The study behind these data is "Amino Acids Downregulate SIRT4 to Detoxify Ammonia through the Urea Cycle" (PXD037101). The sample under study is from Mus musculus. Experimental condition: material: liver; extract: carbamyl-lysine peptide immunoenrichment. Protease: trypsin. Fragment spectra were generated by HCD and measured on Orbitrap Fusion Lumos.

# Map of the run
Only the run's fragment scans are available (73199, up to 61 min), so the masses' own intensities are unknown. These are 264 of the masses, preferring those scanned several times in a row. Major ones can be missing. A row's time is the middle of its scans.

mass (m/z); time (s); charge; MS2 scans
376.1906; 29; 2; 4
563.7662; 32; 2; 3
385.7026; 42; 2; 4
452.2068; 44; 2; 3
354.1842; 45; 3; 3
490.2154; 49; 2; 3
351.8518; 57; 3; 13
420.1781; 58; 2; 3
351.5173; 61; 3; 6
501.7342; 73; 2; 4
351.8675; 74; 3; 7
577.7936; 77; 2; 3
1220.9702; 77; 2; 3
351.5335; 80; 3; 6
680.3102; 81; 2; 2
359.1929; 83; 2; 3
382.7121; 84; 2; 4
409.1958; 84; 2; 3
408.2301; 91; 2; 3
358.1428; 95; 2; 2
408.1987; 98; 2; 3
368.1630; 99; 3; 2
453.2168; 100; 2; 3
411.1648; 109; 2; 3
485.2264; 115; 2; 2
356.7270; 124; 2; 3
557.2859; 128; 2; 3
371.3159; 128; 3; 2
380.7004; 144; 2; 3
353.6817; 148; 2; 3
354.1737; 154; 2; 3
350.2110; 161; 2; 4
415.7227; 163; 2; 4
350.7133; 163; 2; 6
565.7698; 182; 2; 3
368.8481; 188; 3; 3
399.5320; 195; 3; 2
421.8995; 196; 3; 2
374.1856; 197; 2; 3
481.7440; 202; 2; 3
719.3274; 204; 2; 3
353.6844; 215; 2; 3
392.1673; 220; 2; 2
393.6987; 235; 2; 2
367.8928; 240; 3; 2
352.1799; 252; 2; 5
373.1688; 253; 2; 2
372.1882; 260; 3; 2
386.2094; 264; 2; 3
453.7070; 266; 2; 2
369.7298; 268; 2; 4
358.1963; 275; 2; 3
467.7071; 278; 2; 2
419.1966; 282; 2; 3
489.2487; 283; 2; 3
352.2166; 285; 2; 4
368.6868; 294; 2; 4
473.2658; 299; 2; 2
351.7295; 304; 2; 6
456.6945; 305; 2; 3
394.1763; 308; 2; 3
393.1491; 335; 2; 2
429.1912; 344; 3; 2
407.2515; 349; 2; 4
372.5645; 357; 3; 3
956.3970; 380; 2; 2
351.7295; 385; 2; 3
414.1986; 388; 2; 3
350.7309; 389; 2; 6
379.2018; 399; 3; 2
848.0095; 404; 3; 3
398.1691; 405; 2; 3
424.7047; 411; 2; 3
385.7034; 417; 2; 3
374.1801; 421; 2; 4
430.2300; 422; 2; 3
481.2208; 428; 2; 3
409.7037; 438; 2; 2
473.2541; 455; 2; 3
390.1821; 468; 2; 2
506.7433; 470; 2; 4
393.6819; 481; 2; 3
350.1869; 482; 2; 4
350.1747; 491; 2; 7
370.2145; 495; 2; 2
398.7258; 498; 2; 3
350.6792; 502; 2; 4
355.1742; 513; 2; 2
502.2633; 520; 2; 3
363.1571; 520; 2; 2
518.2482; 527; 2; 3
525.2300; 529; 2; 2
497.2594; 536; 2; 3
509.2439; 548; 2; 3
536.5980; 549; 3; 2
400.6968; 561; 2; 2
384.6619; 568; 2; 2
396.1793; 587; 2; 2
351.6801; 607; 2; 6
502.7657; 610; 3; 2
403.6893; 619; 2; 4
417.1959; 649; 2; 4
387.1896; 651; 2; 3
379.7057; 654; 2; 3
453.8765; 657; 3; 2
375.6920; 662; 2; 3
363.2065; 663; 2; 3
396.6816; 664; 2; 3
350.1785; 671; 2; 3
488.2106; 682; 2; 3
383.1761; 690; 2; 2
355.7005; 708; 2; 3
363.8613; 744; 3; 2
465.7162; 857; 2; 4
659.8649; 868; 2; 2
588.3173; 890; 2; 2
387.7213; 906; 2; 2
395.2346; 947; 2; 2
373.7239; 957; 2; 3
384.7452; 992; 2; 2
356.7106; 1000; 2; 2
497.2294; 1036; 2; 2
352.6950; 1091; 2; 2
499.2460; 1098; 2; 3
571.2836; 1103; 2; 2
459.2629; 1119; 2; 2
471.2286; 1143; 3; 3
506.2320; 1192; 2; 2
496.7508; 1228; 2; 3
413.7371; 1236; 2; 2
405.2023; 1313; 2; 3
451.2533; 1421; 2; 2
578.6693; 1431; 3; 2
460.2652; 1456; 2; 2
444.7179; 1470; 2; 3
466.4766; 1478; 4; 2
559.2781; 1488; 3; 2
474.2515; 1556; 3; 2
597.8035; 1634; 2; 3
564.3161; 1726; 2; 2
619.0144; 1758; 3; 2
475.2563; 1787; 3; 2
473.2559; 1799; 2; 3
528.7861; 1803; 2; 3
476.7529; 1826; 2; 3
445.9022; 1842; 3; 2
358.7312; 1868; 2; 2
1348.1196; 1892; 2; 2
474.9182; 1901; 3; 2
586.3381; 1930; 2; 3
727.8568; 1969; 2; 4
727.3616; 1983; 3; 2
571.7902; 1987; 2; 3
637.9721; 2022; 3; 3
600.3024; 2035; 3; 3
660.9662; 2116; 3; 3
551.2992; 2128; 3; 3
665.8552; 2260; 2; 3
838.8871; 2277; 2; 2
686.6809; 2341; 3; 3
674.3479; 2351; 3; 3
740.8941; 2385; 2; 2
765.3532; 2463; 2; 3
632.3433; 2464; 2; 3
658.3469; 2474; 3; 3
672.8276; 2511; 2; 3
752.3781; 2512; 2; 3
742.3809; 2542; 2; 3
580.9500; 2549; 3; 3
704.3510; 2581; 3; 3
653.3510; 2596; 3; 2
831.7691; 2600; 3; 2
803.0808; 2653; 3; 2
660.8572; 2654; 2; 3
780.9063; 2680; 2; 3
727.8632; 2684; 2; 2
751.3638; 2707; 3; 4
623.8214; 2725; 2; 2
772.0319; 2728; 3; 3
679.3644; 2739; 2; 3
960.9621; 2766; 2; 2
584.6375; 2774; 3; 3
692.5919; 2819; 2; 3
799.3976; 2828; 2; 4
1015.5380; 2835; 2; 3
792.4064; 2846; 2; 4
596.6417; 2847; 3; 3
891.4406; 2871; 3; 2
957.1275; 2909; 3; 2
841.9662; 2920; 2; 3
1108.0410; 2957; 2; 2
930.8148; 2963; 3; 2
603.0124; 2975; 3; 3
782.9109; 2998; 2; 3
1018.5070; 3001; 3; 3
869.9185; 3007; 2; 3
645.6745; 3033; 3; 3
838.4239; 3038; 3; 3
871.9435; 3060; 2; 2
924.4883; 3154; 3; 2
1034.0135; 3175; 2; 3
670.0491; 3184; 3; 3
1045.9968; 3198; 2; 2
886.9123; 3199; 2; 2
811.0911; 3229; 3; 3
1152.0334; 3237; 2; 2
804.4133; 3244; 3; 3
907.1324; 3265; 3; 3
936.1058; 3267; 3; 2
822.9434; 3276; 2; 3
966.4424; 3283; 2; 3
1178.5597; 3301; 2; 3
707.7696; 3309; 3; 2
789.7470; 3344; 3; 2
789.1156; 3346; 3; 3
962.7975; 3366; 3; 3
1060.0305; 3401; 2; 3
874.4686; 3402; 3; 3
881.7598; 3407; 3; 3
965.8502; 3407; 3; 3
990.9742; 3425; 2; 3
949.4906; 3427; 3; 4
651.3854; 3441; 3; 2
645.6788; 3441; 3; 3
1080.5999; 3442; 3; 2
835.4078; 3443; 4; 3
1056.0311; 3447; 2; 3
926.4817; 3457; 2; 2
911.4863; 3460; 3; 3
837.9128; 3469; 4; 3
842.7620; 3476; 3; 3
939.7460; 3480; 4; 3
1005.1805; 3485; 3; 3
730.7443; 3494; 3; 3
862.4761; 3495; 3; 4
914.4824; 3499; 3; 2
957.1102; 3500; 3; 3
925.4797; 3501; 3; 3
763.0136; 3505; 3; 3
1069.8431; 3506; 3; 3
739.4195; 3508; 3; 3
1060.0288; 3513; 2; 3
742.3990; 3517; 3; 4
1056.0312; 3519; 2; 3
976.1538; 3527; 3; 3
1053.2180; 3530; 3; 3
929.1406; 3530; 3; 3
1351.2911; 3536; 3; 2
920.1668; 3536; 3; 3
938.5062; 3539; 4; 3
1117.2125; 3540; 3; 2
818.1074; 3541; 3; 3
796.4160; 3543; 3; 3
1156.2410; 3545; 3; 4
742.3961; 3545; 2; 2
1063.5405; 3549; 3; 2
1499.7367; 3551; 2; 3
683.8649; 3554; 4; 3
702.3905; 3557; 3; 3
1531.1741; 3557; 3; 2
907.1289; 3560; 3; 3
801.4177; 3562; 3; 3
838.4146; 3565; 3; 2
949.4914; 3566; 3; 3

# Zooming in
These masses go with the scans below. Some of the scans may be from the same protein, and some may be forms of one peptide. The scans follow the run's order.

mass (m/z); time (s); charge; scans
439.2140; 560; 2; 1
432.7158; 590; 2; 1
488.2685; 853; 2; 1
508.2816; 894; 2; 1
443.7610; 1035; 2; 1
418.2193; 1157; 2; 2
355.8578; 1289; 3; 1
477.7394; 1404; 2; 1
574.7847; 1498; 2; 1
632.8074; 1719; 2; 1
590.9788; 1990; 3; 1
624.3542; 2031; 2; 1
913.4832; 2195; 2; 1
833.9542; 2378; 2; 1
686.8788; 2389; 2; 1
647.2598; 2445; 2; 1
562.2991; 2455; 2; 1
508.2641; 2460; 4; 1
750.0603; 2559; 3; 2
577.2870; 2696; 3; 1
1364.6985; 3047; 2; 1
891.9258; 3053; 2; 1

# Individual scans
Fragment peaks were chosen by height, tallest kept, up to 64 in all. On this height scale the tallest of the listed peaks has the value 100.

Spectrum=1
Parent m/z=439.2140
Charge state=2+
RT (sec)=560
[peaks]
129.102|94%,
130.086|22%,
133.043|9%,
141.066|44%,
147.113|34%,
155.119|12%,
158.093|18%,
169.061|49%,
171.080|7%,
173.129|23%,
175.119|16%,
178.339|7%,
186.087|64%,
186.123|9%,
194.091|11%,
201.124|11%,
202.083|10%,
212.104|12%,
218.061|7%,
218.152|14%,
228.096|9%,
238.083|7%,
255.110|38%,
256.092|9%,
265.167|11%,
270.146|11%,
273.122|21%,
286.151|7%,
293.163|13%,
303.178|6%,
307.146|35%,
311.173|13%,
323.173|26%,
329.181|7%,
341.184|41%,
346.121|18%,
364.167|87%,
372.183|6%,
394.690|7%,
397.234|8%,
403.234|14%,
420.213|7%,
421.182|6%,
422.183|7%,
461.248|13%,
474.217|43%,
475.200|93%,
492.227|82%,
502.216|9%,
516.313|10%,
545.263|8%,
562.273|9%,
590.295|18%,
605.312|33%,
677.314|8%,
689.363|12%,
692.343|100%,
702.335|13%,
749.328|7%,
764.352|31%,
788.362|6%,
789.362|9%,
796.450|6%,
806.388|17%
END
Fragment assignments: y1 +K = 147.113; y2 +C(+57.02) = 307.146; y3 +G = 364.167; y4 +Q = 492.227; y5 +I = 605.312; y6 +S = 692.343; y7 +N = 806.388; b2 +AN = 186.087; b3 +S = 273.122; y1-18 = 129.102; y1-17 = 130.086; y4-18 = 474.217; y4-17 = 475.200; y7-17 = 789.362; y7-18^2 = 394.690; b2-17 = 169.061; b3-18 = 255.110; b3-17 = 256.092; a2 = 158.093; internal SI-28 = 173.129; internal SI = 201.124; internal NS = 202.083; internal GC(+57.02) = 218.061; internal QGC(+57.02) = 346.121; immonium C(cam) = 133.043
Peptide: ANSIQGC(+57.02)K
Match confidence: confident
Next best: n/a
Source protein: Coiled-coil domain-containing protein 25 (Ccdc25, Q78PG9)

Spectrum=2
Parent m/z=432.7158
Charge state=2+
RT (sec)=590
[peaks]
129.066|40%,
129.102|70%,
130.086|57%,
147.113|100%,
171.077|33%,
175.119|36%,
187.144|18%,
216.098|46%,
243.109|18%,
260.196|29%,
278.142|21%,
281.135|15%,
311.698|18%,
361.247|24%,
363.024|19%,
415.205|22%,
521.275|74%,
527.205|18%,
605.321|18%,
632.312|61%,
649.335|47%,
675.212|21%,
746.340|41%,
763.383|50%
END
Fragment assignments: y1 +K = 147.113; y2 +L = 260.196; y3 +T = 361.247; y4 +C(+57.02) = 521.275; y5 +Q = 649.335; y6 +N = 763.383; b2 +TN = 216.098; y1-18 = 129.102; y1-17 = 130.086; y5-17 = 632.312; internal NQ = 243.109
Peptide: TNQC(+57.02)TLK
Match confidence: confident
Next best: n/a
Source protein: Apolipoprotein B-100 (Apob, E9Q414)

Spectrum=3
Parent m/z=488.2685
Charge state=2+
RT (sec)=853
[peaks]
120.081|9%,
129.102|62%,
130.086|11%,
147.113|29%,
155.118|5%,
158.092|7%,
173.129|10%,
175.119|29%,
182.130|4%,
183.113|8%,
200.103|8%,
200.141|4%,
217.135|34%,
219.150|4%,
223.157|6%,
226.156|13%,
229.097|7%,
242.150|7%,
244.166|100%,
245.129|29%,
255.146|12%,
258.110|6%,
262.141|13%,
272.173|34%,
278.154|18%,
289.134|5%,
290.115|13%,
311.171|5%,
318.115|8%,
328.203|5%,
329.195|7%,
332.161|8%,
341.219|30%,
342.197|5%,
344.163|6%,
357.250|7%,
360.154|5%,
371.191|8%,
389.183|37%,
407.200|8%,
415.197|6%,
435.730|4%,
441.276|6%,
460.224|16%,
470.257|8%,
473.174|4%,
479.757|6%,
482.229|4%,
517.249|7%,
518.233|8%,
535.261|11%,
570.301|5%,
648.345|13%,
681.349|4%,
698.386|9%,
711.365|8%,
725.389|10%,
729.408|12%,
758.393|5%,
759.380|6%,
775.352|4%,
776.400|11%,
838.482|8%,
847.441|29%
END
Fragment assignments: y1 +K = 147.113; y2 +M = 278.154; y3 +E = 407.200; y4 +Q = 535.261; y5 +I = 648.345; y6 +Q = 776.400; y7 +A = 847.441; b2 +KA = 200.141; b3 +Q = 328.203; b4 +I = 441.276; b6 +QE = 698.386; y1-18 = 129.102; y1-17 = 130.086; y3-18 = 389.183; y4-18 = 517.249; y4-17 = 518.233; y6-18 = 758.393; y6-17 = 759.380; b2-18 = 182.130; b2-17 = 183.113; b3-17 = 311.171; b6-17 = 681.349; prec-17^2 = 479.757
Peptide: KAQIQEMK
Match confidence: confident
Next best: n/a
Source protein: Coiled-coil domain-containing protein 25 (Ccdc25, Q78PG9)

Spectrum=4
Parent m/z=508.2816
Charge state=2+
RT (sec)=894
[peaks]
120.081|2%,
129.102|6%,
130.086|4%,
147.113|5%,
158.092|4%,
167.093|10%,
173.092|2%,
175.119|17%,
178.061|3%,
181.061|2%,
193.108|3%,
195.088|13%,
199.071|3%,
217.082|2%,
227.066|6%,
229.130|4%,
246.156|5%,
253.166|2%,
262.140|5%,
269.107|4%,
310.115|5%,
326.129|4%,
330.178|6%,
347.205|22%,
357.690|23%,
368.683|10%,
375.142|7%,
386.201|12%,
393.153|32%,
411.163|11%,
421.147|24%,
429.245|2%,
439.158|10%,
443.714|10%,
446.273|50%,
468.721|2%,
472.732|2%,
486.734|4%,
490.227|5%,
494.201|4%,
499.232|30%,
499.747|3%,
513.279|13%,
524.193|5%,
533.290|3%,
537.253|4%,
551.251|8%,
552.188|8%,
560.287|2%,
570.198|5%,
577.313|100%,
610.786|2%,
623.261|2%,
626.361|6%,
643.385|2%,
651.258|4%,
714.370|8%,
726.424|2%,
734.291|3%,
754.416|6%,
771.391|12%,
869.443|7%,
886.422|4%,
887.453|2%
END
Fragment assignments: y1 +K = 147.113; y2 +D = 262.140; b4 = 513.279; b5 +L = 626.361; b6 +Q = 754.416; b7 +D = 869.443; y1-18 = 129.102; y1-17 = 130.086; b2-17 = 253.166; a6 = 726.424
Peptide: LRQDLQDK
Match confidence: probable
Next best: n/a
Source protein: Nucleoprotein TPR (Tpr, F6ZDS4)
Likely co-fragmented peptide: EDGHMVTAR, 2+, precursor 508.23. Ions: y1 = 175.119; y2 = 246.156; y3 = 347.205; b4 = 439.158; y4 = 446.273; b5 = 570.198; y5 = 577.313; y6 = 714.370; y7 = 771.391; y8 = 886.422

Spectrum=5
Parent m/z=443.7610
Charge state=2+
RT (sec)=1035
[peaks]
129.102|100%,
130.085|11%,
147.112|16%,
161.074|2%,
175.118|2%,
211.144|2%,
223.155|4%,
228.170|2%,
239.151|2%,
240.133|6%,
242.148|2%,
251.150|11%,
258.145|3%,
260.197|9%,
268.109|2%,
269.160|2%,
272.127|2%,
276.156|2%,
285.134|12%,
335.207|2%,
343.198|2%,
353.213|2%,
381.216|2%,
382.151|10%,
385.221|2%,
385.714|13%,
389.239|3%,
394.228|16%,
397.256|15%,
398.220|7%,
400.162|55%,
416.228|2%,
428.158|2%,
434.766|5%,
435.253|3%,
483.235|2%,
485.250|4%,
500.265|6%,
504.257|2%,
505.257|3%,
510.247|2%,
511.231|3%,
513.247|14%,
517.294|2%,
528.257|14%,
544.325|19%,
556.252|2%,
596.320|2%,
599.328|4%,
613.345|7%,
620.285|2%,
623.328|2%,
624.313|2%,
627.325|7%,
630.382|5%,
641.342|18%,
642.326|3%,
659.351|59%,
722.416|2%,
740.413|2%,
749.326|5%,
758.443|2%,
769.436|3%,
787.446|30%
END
Fragment assignments: y1 +K = 147.112; y2 +L = 260.197; y3 +H = 397.256; y4 +F = 544.325; y5 +D = 659.351; y6 +K = 787.446; y6^2 = 394.228; b2 +VK = 228.170; b3 +D = 343.198; b5 +FH = 627.325; b6 +L = 740.413; y1-18 = 129.102; y1-17 = 130.085; y5-18 = 641.342; y5-17 = 642.326; y6-18 = 769.436; y6-18^2 = 385.221; y6-17^2 = 385.714; b2-17 = 211.144; a5 = 599.328; prec-17^2 = 435.253; internal HL-28 = 223.155; internal HL = 251.150; internal FH = 285.134; internal FHL = 398.220; internal DFH = 400.162; internal DFHL = 513.247; internal KDFH = 528.257
Peptide: VKDFHLK
Match confidence: confident
Next best: n/a
Source protein: Alanine aminotransferase 2 (Gpt2, Q8BGT5)

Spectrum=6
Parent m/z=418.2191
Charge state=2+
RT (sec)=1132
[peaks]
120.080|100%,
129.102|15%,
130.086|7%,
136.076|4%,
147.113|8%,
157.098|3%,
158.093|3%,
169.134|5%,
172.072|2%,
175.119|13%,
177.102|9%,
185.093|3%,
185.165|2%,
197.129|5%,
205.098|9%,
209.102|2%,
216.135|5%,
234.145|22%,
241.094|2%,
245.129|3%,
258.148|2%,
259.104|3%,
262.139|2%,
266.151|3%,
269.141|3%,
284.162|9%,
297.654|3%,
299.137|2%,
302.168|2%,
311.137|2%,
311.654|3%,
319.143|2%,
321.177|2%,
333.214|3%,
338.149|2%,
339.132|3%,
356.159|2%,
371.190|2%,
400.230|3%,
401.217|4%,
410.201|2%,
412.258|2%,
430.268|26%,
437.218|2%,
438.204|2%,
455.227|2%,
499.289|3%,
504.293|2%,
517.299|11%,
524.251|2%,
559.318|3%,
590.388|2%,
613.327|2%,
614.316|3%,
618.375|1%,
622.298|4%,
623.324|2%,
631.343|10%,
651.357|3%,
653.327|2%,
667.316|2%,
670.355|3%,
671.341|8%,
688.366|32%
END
Fragment assignments: y1 +K = 147.113; y2 +S = 234.145; y3 +V = 333.214; y4 +P = 430.268; y5 +S = 517.299; y6 +N = 631.343; y7 +G = 688.366; b2 +FG = 205.098; b3 +N = 319.143; y1-18 = 129.102; y1-17 = 130.086; y2-18 = 216.135; y4-18 = 412.258; y5-18 = 499.289; y6-18 = 613.327; y6-17 = 614.316; y7-18 = 670.355; y7-17 = 671.341; a2 = 177.102; internal SP-28 = 157.098; internal PV-28 = 169.134; internal GN = 172.072; internal SP = 185.093; internal PV = 197.129; internal GNS-18 = 241.094; internal GNS = 259.104; internal SPV-18 = 266.151; internal SPV = 284.162; internal NSP = 299.137; internal GNSP = 356.159; immonium F = 120.080
Peptide: FGNSPVSK
Match confidence: confident
Next best: n/a
Source protein: Apolipoprotein B-100 (Apob, E9Q414)

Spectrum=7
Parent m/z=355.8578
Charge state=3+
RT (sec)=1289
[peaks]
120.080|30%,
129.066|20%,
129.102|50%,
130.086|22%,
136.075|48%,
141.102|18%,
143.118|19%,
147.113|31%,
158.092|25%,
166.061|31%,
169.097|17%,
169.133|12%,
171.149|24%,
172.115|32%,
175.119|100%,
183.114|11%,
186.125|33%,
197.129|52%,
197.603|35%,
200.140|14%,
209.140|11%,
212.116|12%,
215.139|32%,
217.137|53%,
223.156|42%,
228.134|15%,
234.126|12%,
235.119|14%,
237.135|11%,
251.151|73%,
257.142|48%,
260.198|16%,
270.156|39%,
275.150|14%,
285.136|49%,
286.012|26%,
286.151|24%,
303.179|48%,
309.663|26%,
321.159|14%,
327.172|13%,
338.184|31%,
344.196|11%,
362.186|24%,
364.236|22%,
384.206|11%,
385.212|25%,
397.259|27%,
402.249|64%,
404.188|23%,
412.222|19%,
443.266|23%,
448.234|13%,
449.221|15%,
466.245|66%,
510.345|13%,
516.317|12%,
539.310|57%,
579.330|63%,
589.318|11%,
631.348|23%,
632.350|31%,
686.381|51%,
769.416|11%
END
Fragment assignments: y1 +R = 175.119; y2 +Q = 303.179; y3 +V = 402.249; y4 +H = 539.310; y4^2 = 270.156; y5 +F = 686.381; y6^2 +H = 412.222; y6^3 = 275.150; y1-17 = 158.092; y2-17 = 286.151; y3-17 = 385.212; b3-18 = 362.186; a2 = 215.139; internal FHV = 384.206; immonium F = 120.080
Peptide: EIHFHVQR
Match confidence: confident
Next best: n/a
Source protein: Lysocardiolipin acyltransferase 1 (Lclat1, Q3UN02)

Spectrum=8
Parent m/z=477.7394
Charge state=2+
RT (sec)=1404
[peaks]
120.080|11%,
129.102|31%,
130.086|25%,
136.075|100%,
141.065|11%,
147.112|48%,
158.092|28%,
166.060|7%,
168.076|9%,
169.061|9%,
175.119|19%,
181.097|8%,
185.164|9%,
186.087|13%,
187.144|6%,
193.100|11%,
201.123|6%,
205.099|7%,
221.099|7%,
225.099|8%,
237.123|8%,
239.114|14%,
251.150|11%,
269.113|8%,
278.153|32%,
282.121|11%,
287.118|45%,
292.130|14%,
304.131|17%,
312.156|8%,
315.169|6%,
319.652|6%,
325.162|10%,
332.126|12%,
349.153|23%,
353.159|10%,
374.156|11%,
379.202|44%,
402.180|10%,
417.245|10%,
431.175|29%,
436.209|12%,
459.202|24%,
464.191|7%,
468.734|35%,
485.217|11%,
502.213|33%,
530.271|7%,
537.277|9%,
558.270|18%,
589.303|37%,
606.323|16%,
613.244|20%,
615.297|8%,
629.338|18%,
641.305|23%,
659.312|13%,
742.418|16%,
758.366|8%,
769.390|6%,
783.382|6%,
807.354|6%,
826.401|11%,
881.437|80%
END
Fragment assignments: y1 +K = 147.112; y2 +M = 278.153; y3 +T = 379.202; y5 +QV = 606.323; y6 +Y = 769.390; y7 +G = 826.401; b2 +QG = 186.087; b3 +Y = 349.153; y1-18 = 129.102; y1-17 = 130.086; y5-17 = 589.303; b2-18 = 168.076; b2-17 = 169.061; b3-17 = 332.126; b4-18 = 459.202; b5-18 = 558.270; b6-18 = 659.312; a2 = 158.092; prec-18^2 = 468.734; internal VT = 201.123; internal YQ = 292.130; immonium Y = 136.075
Peptide: QGYQVTMK
Match confidence: confident
Next best: n/a
Source protein: Ornithine transcarbamylase, mitochondrial (Otc, P11725)

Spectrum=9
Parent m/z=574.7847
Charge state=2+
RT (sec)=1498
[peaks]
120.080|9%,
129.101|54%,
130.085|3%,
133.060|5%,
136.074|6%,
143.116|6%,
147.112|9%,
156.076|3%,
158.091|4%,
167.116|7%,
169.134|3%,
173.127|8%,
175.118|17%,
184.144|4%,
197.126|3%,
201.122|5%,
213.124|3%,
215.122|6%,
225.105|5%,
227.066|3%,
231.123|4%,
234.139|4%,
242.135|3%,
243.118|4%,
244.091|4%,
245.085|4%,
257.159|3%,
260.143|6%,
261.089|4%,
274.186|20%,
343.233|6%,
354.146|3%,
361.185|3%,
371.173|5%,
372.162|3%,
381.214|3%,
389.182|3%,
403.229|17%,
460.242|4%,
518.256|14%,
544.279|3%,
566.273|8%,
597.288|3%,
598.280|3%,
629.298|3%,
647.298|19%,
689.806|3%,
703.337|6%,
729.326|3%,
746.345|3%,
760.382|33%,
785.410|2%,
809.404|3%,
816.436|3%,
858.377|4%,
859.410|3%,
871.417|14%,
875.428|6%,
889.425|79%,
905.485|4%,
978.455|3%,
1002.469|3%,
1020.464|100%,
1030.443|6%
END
Fragment assignments: y1 +R = 175.118; y2 +V = 274.186; y3 +E = 403.229; y4 +D = 518.256; y5 +E = 647.298; y6 +L = 760.382; y7 +E = 889.425; y8 +M = 1020.464; b2 +KM = 260.143; b3 +E = 389.182; b6 +LED = 746.345; y1-17 = 158.091; y2-17 = 257.159; y7-18 = 871.417; b2-18 = 242.135; b2-17 = 243.118; b3-18 = 371.173; b3-17 = 372.162; a3 = 361.185; prec-17^2 = 566.273; internal ME = 261.089
Peptide: KMELEDEVR
Match confidence: confident
Next best: n/a
Source protein: Apolipoprotein B-100 (Apob, E9Q414)

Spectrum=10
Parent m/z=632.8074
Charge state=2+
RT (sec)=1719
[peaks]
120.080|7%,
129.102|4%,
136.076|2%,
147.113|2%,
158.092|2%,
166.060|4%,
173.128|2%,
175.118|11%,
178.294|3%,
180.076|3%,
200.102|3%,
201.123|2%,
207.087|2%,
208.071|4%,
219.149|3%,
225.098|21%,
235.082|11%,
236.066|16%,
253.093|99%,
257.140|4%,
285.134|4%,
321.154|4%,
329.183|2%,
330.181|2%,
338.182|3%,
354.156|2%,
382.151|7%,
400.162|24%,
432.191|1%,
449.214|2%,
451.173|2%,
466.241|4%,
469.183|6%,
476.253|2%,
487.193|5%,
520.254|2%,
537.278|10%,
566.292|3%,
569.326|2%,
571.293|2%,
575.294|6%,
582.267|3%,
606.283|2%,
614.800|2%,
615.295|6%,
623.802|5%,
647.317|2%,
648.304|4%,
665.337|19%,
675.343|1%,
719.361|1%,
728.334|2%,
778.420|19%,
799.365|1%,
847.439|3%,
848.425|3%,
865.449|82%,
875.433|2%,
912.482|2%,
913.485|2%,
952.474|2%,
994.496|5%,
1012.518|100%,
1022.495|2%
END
Fragment assignments: y1 +R = 175.118; y2 +Y = 338.182; y3 +Q = 466.241; y4 +A = 537.278; y5 +Q = 665.337; y6 +L = 778.420; y7 +S = 865.449; y8 +F = 1012.518; y9^2 +H = 575.294; b2 +DH = 253.093; b3 +F = 400.162; b4 +S = 487.193; b6 +LQ = 728.334; b7 +A = 799.365; y1-17 = 158.092; y2-17 = 321.154; y3-17 = 449.214; y4-17 = 520.254; y5-17 = 648.304; y7-18 = 847.439; y7-17 = 848.425; y9-18^2 = 566.292; b2-18 = 235.082; b3-18 = 382.151; b4-18 = 469.183; b5-18 = 582.267; a2 = 225.098; prec-18^2 = 623.802; internal SL-28 = 173.128; internal QA = 200.102; internal SL = 201.123; internal HF-28 = 257.140; internal HF = 285.134; internal SLQ = 329.183; internal FSLQ = 476.253; immonium F = 120.080; immonium Y = 136.076
Peptide: DHFSLQAQYR
Match confidence: confident
Next best: n/a
Source protein: Apolipoprotein B-100 (Apob, E9Q414)

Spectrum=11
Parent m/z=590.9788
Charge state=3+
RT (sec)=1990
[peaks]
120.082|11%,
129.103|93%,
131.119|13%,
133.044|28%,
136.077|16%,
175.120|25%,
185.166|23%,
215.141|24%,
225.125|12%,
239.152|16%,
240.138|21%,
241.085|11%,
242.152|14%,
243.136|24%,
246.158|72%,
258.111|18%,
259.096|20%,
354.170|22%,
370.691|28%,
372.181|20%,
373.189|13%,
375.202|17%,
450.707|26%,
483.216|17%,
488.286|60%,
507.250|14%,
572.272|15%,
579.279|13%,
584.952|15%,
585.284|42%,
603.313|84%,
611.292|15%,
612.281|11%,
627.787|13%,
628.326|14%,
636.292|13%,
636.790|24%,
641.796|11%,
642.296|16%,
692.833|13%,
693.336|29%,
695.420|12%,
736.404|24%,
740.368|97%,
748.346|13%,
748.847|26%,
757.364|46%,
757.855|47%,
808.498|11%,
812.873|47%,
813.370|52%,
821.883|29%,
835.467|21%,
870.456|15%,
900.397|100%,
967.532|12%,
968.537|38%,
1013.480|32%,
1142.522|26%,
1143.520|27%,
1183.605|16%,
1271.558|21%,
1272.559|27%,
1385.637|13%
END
Fragment assignments: y6 = 736.404; y7 +V = 835.467; y10 +GYQ = 1183.605; b2 +LQ = 242.152; y1-18 = 129.103; b2-17 = 225.125; immonium F = 120.082; immonium Y = 136.077
Peptide: LQAFQGYQVTMK(+57.02)TAK
Match confidence: unlikely
Next best: n/a
Source protein: Ornithine transcarbamylase, mitochondrial (Otc, P11725), if the peptide is right

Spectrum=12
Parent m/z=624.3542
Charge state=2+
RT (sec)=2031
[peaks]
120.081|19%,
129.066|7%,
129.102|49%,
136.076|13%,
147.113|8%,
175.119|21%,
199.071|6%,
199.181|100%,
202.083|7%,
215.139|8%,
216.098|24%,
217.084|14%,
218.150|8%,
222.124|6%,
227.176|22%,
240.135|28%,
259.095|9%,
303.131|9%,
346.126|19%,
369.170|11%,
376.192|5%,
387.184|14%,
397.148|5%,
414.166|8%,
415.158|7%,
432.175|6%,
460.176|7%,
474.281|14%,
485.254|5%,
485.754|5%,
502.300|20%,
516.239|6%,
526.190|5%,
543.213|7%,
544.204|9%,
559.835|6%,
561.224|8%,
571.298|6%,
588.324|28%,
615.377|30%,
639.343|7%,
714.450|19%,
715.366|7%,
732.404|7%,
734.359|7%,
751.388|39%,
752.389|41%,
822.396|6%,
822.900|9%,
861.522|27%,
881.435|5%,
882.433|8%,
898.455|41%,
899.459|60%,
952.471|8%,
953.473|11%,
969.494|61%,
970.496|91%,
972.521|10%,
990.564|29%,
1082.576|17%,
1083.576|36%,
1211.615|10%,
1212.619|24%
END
Fragment assignments: y1 +K = 147.113; y2 +A = 218.150; y5 +GNL = 502.300; y6 +L = 615.377; y7 +V = 714.450; y8 +F = 861.522; y9 +E = 990.564; y10^2 +K = 559.835; b3 +EKE = 387.184; y1-18 = 129.102; b2-18 = 240.135; b4-18 = 516.239; b8-18 = 899.459; b10-18 = 1083.576; immonium F = 120.081
Peptide: EKEFVLGNLAK
Match confidence: confident
Next best: n/a
Source protein: Alanine aminotransferase 2 (Gpt2, Q8BGT5)

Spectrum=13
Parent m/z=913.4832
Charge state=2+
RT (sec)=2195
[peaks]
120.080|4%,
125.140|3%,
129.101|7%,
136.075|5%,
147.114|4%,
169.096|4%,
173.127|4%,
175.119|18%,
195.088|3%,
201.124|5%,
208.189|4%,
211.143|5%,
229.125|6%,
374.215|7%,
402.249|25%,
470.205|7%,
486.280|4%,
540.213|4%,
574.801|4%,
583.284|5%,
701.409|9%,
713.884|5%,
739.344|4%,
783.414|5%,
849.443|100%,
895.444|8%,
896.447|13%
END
Fragment assignments: no assignments
Peptide: no peptide assigned

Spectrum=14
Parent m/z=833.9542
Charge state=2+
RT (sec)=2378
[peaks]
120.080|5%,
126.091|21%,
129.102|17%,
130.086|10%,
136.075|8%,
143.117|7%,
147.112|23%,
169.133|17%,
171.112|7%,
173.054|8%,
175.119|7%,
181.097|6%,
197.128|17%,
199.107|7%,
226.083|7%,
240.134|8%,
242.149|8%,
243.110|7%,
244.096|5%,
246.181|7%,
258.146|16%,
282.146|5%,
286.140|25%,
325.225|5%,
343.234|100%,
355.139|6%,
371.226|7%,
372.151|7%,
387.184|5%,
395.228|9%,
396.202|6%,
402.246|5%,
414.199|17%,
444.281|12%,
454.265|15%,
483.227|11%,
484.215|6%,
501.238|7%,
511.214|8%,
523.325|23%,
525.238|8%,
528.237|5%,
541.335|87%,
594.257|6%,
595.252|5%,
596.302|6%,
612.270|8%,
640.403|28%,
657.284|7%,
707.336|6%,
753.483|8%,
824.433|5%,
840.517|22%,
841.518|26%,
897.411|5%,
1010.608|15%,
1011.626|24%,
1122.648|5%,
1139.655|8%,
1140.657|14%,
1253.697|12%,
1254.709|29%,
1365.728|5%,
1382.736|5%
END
Fragment assignments: y1 +K = 147.112; y2 +V = 246.181; y3 +P = 343.234; y4 +T = 444.281; y5 +P = 541.335; y6 +V = 640.403; y7 +I = 753.483; y8 +S = 840.517; y9 +K(+42.01) = 1010.608; y10 +E = 1139.655; y11 +N = 1253.697; b2 +DG = 173.054; b3 +L = 286.140; b4 +Q = 414.199; b5 +N = 528.237; b6 +E = 657.284; y1-18 = 129.102; y1-17 = 130.086; y3-18 = 325.225; y5-18 = 523.325; y10-17 = 1122.648; b5-17 = 511.214; a3 = 258.146; internal VP-28 = 169.133; internal GL = 171.112; internal PT-18 = 181.097; internal VP = 197.128; internal PT = 199.107; internal LQ = 242.149; internal QN = 243.110; internal K(+42.01)SI = 371.226; internal QNE = 372.151; internal EK(+42.01)S = 387.184; internal VPTP = 395.228; immonium K(ac)-17 = 126.091; immonium K(ac) = 143.117
Peptide: DGLQNEK(+42.01)SIVPTPVK
Match confidence: probable
Next best: n/a
Source protein: Hydroxymethylglutaryl-CoA lyase, mitochondrial (Hmgcl, P38060)

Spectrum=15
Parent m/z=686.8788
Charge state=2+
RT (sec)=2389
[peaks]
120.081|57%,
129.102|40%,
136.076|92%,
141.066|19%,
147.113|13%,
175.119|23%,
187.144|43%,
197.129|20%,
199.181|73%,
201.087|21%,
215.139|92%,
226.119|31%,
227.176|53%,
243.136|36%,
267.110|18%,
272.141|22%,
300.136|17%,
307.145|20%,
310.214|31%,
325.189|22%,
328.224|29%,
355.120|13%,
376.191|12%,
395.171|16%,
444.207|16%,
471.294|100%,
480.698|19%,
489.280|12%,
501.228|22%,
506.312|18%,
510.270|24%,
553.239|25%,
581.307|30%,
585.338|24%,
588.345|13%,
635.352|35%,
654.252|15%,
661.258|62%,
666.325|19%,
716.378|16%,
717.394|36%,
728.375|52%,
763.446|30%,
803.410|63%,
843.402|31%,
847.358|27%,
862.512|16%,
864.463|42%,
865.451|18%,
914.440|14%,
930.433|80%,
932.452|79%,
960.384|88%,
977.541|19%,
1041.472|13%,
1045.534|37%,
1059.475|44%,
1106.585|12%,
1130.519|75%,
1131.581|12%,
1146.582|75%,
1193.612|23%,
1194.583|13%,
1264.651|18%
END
Fragment assignments: y1 +K = 147.113; y4 +PQV = 471.294; y5 +N = 585.338; y6 +M = 716.378; y7 +S = 803.410; y8 +E = 932.452; y9 +L = 1045.534; y10 +T = 1146.582; b2 +IL = 227.176; b3 +T = 328.224; y1-18 = 129.102; y8-18 = 914.440; b3-18 = 310.214; a2 = 199.181; internal PQV = 325.189
Peptide: ILTLESMNPQVK
Match confidence: confident
Next best: n/a
Source protein: Alanine aminotransferase 2 (Gpt2, Q8BGT5)

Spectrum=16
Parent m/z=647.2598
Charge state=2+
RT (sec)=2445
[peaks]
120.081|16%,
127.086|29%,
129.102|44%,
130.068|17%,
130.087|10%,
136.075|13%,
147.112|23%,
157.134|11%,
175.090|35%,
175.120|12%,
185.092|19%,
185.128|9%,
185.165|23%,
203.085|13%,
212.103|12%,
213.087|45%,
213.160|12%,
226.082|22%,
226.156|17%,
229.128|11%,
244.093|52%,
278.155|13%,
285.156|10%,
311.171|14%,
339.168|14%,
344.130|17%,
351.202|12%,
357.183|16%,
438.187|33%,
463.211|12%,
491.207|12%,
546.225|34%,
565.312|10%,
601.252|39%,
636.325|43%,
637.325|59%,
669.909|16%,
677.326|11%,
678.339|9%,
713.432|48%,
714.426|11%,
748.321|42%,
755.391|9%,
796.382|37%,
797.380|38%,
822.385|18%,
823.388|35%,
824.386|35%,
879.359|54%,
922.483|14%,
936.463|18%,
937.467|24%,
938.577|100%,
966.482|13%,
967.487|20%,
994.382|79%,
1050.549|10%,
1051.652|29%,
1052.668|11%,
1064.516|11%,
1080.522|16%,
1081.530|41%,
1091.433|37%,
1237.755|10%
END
Fragment assignments: y1 +K = 147.112; y2 +M = 278.155; y3 +C(+57.02) = 438.187; y4 +Y = 601.252; y5 +F = 748.321; y6 +M = 879.359; y7 +D = 994.382; y8 +P = 1091.433; y8^2 = 546.225; b2 +MA = 203.085; y1-18 = 129.102; y1-17 = 130.087; a2 = 175.090; internal PDM = 344.130; immonium F = 120.081; immonium Y = 136.075
Peptide: MAPDMFYC(+57.02)MK
Match confidence: confident
Next best: n/a
Source protein: Alanine aminotransferase 2 (Gpt2, Q8BGT5)

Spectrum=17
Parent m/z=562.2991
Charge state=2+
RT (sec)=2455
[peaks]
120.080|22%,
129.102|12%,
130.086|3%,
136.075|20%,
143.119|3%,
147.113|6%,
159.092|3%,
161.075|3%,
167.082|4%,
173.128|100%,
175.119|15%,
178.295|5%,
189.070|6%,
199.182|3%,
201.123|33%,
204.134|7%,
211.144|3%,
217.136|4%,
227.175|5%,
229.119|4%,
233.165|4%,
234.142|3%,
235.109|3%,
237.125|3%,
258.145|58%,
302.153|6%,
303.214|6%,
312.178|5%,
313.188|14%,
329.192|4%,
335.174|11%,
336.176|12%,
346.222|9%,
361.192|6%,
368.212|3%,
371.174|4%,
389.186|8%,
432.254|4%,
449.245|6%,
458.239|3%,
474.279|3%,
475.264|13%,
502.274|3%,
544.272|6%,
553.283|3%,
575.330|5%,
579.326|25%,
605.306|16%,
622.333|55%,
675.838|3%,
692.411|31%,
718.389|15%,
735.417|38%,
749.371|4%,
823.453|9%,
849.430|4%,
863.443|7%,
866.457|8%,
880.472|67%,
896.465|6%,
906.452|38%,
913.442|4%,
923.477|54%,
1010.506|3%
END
Fragment assignments: y1 +R = 175.119; y2 +K(+43.01) = 346.222; y3 +E = 475.264; y4 +F = 622.333; y5 +I = 735.417; y5^2 = 368.212; y6 +M = 866.457; y7 +G = 923.477; b2 +SL = 201.123; b3 +G = 258.145; b4 +M = 389.186; b5 +I = 502.274; y2-17 = 329.192; y3-17 = 458.239; y4-17 = 605.306; y5-17 = 718.389; y6-17 = 849.430; y7-17 = 906.452; b4-18 = 371.174; a2 = 173.128; a4 = 361.192; a5 = 474.279; internal GM-28 = 161.075; internal GM = 189.070; internal LGM = 302.153; immonium F = 120.080
Peptide: SLGMIFEK(+43.01)R
Match confidence: probable
Next best: n/a
Source protein: Ornithine transcarbamylase, mitochondrial (Otc, P11725)

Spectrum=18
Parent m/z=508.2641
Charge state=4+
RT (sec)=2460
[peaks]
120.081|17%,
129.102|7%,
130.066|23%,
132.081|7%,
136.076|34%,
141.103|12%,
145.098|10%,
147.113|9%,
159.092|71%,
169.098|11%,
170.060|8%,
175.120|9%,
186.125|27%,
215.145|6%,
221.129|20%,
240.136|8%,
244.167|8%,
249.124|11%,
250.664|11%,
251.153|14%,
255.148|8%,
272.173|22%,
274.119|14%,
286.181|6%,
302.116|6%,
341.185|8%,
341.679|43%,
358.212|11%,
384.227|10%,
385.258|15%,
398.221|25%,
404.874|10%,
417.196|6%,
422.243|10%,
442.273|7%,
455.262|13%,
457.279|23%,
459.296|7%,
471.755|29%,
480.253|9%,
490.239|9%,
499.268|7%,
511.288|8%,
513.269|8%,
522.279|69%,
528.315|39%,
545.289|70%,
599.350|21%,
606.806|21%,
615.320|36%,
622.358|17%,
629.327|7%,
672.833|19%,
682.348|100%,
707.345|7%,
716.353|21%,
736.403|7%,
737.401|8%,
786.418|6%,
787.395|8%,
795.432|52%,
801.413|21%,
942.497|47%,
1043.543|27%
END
Fragment assignments: y1 +R = 175.120; y2 +P = 272.173; y3 +L = 385.258; y4 +C(+57.02) = 545.289; y5 +H = 682.348; y5^2 = 341.679; y6 +L = 795.432; y6^2 = 398.221; y7 +F = 942.497; y7^2 = 471.755; y8 +T = 1043.543; y8^2 = 522.279; y9^2 +W = 615.320; y10^2 +D = 672.833; y11^2 +S = 716.353; y13^2 +AA = 787.395; b3 +TAK(+57.02) = 358.212; b4 +V = 457.279; b5 +A = 528.315; b6 +A = 599.350; b8 +SD = 801.413; y2-17 = 255.148; y8-18^2 = 513.269; y9-17^2 = 606.806; y11-18^2 = 707.345; b3-17 = 341.185; b5-17 = 511.288; a2 = 145.098; internal TF-28 = 221.129; internal TF = 249.124; internal LH = 251.153; internal DW-28 = 274.119; internal DW = 302.116; internal TFLH = 499.268; immonium F = 120.081; immonium W = 159.092
Peptide: TAK(+57.02)VAASDWTFLHC(+57.02)LPR
Match confidence: likely
Next best: (+57.02)-TAKVAASDWTFLHC(+57.02)LPR - unlikely
The fragments leave the site open.
Source protein: Ornithine transcarbamylase, mitochondrial (Otc, P11725), if the peptide is right

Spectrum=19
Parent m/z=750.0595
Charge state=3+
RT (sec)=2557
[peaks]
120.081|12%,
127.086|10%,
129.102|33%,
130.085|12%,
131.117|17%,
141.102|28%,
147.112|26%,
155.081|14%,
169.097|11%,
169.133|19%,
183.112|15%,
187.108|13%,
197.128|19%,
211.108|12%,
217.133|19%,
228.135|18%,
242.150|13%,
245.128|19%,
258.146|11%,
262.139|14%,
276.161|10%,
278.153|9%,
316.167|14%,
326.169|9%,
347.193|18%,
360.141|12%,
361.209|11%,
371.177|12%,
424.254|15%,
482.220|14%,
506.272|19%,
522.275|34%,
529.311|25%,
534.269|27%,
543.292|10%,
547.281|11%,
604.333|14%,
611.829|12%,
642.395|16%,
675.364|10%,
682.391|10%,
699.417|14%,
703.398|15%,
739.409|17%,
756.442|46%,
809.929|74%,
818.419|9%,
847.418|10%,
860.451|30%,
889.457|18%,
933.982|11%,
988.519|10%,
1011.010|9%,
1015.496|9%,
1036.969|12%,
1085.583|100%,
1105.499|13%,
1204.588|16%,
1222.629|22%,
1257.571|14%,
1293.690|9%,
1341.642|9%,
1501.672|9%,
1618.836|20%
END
Fragment assignments: y1 +K = 147.112; y2 +E = 276.161; y3 +A = 347.193; y7 = 847.418; y13^2 = 818.419; y17^2 = 1011.010; b2 +NL = 228.135; y1-18 = 129.102; y1-17 = 130.085; y2-18 = 258.146; y8-17 = 1015.496; y13-17 = 1618.836; b2-17 = 211.108; immonium F = 120.081
Peptide: NLGIQSQFTRAK(+57.02)EELEAEK
Match confidence: unlikely
Next best: n/a
Source protein: Nucleoprotein TPR (Tpr, F6ZDS4), if the peptide is right

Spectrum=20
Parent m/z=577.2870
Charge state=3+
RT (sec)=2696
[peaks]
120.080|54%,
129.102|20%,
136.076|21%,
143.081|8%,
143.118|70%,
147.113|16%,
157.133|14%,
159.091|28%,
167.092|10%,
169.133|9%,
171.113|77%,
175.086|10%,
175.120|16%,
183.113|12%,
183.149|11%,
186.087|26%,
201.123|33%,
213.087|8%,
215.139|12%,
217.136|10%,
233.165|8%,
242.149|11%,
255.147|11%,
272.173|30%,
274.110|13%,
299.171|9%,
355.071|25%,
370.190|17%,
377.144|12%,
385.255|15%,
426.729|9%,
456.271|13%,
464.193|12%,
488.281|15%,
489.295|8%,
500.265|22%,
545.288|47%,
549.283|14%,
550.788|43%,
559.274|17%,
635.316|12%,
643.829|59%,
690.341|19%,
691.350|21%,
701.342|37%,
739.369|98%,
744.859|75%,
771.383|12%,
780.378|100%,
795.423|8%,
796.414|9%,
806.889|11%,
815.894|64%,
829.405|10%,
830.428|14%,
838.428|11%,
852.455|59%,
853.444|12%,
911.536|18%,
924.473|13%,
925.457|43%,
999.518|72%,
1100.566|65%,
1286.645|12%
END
Fragment assignments: y1 +R = 175.120; y2 +P = 272.173; y3 +L = 385.255; y4 +C(+57.02) = 545.288; y5 +H(+57.02) = 739.369; y5^2 = 370.190; y6 +L = 852.455; y6^2 = 426.729; y7 +F = 999.518; y7^2 = 500.265; y8 +T = 1100.566; y8^2 = 550.788; y9 +W = 1286.645; y9^2 = 643.829; y10^2 +D = 701.342; y11^2 +S = 744.859; y12^2 +A = 780.378; y13^2 +A = 815.894; b2 +VA = 171.113; b3 +A = 242.149; y2-17 = 255.147; y9-17^2 = 635.316; y13-18^2 = 806.889; a2 = 143.118; internal AA = 143.081; immonium F = 120.080; immonium W = 159.091
Peptide: VAASDWTFLH(+57.02)C(+57.02)LPR
Match confidence: probable
Next best: n/a
Source protein: Ornithine transcarbamylase, mitochondrial (Otc, P11725)

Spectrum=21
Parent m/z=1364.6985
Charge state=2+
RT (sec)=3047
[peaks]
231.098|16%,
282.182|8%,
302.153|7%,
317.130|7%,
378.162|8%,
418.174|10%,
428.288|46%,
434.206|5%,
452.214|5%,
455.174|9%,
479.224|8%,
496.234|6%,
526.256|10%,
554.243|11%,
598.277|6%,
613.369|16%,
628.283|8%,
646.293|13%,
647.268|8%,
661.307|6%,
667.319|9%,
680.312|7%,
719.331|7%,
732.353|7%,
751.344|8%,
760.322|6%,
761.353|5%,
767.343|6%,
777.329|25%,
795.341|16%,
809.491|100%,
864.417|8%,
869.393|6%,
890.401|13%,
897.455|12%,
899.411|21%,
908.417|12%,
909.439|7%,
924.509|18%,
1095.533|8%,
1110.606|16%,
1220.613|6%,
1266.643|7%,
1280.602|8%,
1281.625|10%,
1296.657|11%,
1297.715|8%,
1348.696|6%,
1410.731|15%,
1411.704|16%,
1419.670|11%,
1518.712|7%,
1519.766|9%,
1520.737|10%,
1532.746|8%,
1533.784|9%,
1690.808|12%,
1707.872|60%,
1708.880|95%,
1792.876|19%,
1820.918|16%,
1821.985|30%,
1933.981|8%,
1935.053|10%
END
Fragment assignments: y4 = 428.288; y6 +GQ = 613.369; y8 +PV = 809.491; y9 +D = 924.509; y11 +SV = 1110.606; y13 +GE = 1296.657; y14 +N = 1410.731; y17 +PTV = 1707.872; b2 +TE = 231.098; b3 +F = 378.162; b7 = 795.341; b8 +I = 908.417; b6-18 = 646.293; b6-17 = 647.268; b7-18 = 777.329; b8-18 = 890.401; a7 = 767.343; internal PAL = 282.182; internal GMI = 302.153; internal QGM = 317.130; internal TQGM = 418.174; internal FTQG = 434.206; y17 13C = 1708.880
Peptide: TEFTQGMILPTVNGESVDPVGQPALK
Match confidence: probable
Next best: n/a
Source protein: Activator of 90 kDa heat shock protein ATPase homolog 1 (Ahsa1, Q8BK64)

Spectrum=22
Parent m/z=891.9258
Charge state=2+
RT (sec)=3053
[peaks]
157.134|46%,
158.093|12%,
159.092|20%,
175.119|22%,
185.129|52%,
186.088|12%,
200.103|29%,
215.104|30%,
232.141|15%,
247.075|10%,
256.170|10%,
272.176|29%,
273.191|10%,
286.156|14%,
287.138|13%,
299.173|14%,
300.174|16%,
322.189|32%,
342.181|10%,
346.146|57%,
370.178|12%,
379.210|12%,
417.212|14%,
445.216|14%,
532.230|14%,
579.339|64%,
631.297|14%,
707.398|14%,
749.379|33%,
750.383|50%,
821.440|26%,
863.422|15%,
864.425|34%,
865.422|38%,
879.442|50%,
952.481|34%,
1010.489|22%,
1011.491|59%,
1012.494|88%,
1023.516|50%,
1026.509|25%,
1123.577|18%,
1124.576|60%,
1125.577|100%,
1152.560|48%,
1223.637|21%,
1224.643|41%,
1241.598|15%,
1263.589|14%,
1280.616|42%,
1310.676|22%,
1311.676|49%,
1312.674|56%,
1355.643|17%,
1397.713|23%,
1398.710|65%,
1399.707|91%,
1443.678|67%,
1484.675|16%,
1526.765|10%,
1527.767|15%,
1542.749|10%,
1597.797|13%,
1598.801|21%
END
Fragment assignments: y1 +R = 175.119; y2 +F = 322.189; y7 = 879.442; y8 +F = 1026.509; y10 +SQ = 1241.598; y11 +N = 1355.643; y12 +E = 1484.675; b2 +NA = 186.088; b3 +L = 299.173; a2 = 158.093
Peptide: NALENSQFPTIMDFR
Match confidence: probable
Next best: n/a
Source protein: Apolipoprotein B-100 (Apob, E9Q414)
Likely co-fragmented peptide: VDMVWIVGGSSVYQEAMNQPGHLR, 3+, precursor 891.77. Ions: b2 = 215.104; b3 = 346.146; y5 = 579.339; y6 = 707.398; y7 = 821.440; y8 = 952.481; y9 = 1023.516; y10 = 1152.560; y11 = 1280.616; y12 = 1443.678; y13 = 1542.749

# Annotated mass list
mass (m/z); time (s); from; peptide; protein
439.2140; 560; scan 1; ANSIQGC(+57.02)K; Ccdc25
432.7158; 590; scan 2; TNQC(+57.02)TLK; Apob
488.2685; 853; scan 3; KAQIQEMK; Ccdc25
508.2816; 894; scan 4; LRQDLQDK; Tpr
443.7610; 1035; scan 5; VKDFHLK; Gpt2
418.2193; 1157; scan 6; FGNSPVSK; Apob
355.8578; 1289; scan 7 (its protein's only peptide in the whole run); EIHFHVQR; Lclat1 (rests on one peptide)
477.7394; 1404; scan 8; QGYQVTMK; Otc
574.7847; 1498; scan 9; KMELEDEVR; Apob
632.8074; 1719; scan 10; DHFSLQAQYR; Apob
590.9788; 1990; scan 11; LQAFQGYQVTMK(+57.02)TAK (only a guess); Otc, if the peptide is right
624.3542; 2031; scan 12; EKEFVLGNLAK; Gpt2
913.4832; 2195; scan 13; unlabelled; -
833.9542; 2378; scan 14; DGLQNEK(+42.01)SIVPTPVK; Hmgcl
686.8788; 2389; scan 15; ILTLESMNPQVK; Gpt2
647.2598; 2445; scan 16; MAPDMFYC(+57.02)MK; Gpt2
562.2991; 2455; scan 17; SLGMIFEK(+43.01)R; Otc
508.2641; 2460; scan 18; TAK(+57.02)VAASDWTFLHC(+57.02)LPR (uncertain); Otc, if the peptide is right
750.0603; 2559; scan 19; NLGIQSQFTRAK(+57.02)EELEAEK (only a guess); Tpr, if the peptide is right
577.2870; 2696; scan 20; VAASDWTFLH(+57.02)C(+57.02)LPR; Otc
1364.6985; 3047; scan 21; TEFTQGMILPTVNGESVDPVGQPALK; Ahsa1
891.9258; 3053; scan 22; NALENSQFPTIMDFR; Apob

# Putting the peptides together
- Scans 1 and 3: 2 peptides of Coiled-coil domain-containing protein 25 (Ccdc25, Q78PG9). These scans cover residues 77-84 and 160-167 of its 208 residues.
- Scans 2, 6, 9, 10 and 22: 5 peptides of Apolipoprotein B-100 (Apob, E9Q414). These scans cover residues 94-100, 533-541, 617-631, 1381-1390 and 1443-1450 of its 4505 residues.
- Scans 5, 12, 15 and 16: 4 peptides of Alanine aminotransferase 2 (Gpt2, Q8BGT5). These scans cover residues 47-58, 404-414, 459-468 and 510-516 of its 522 residues.
- Scans 8, 17 and 20: 3 peptides of Ornithine transcarbamylase, mitochondrial (Otc, P11725). These scans cover residues 81-89, 282-289 and 293-306 of its 354 residues. Scans 11 and 18 may belong here too.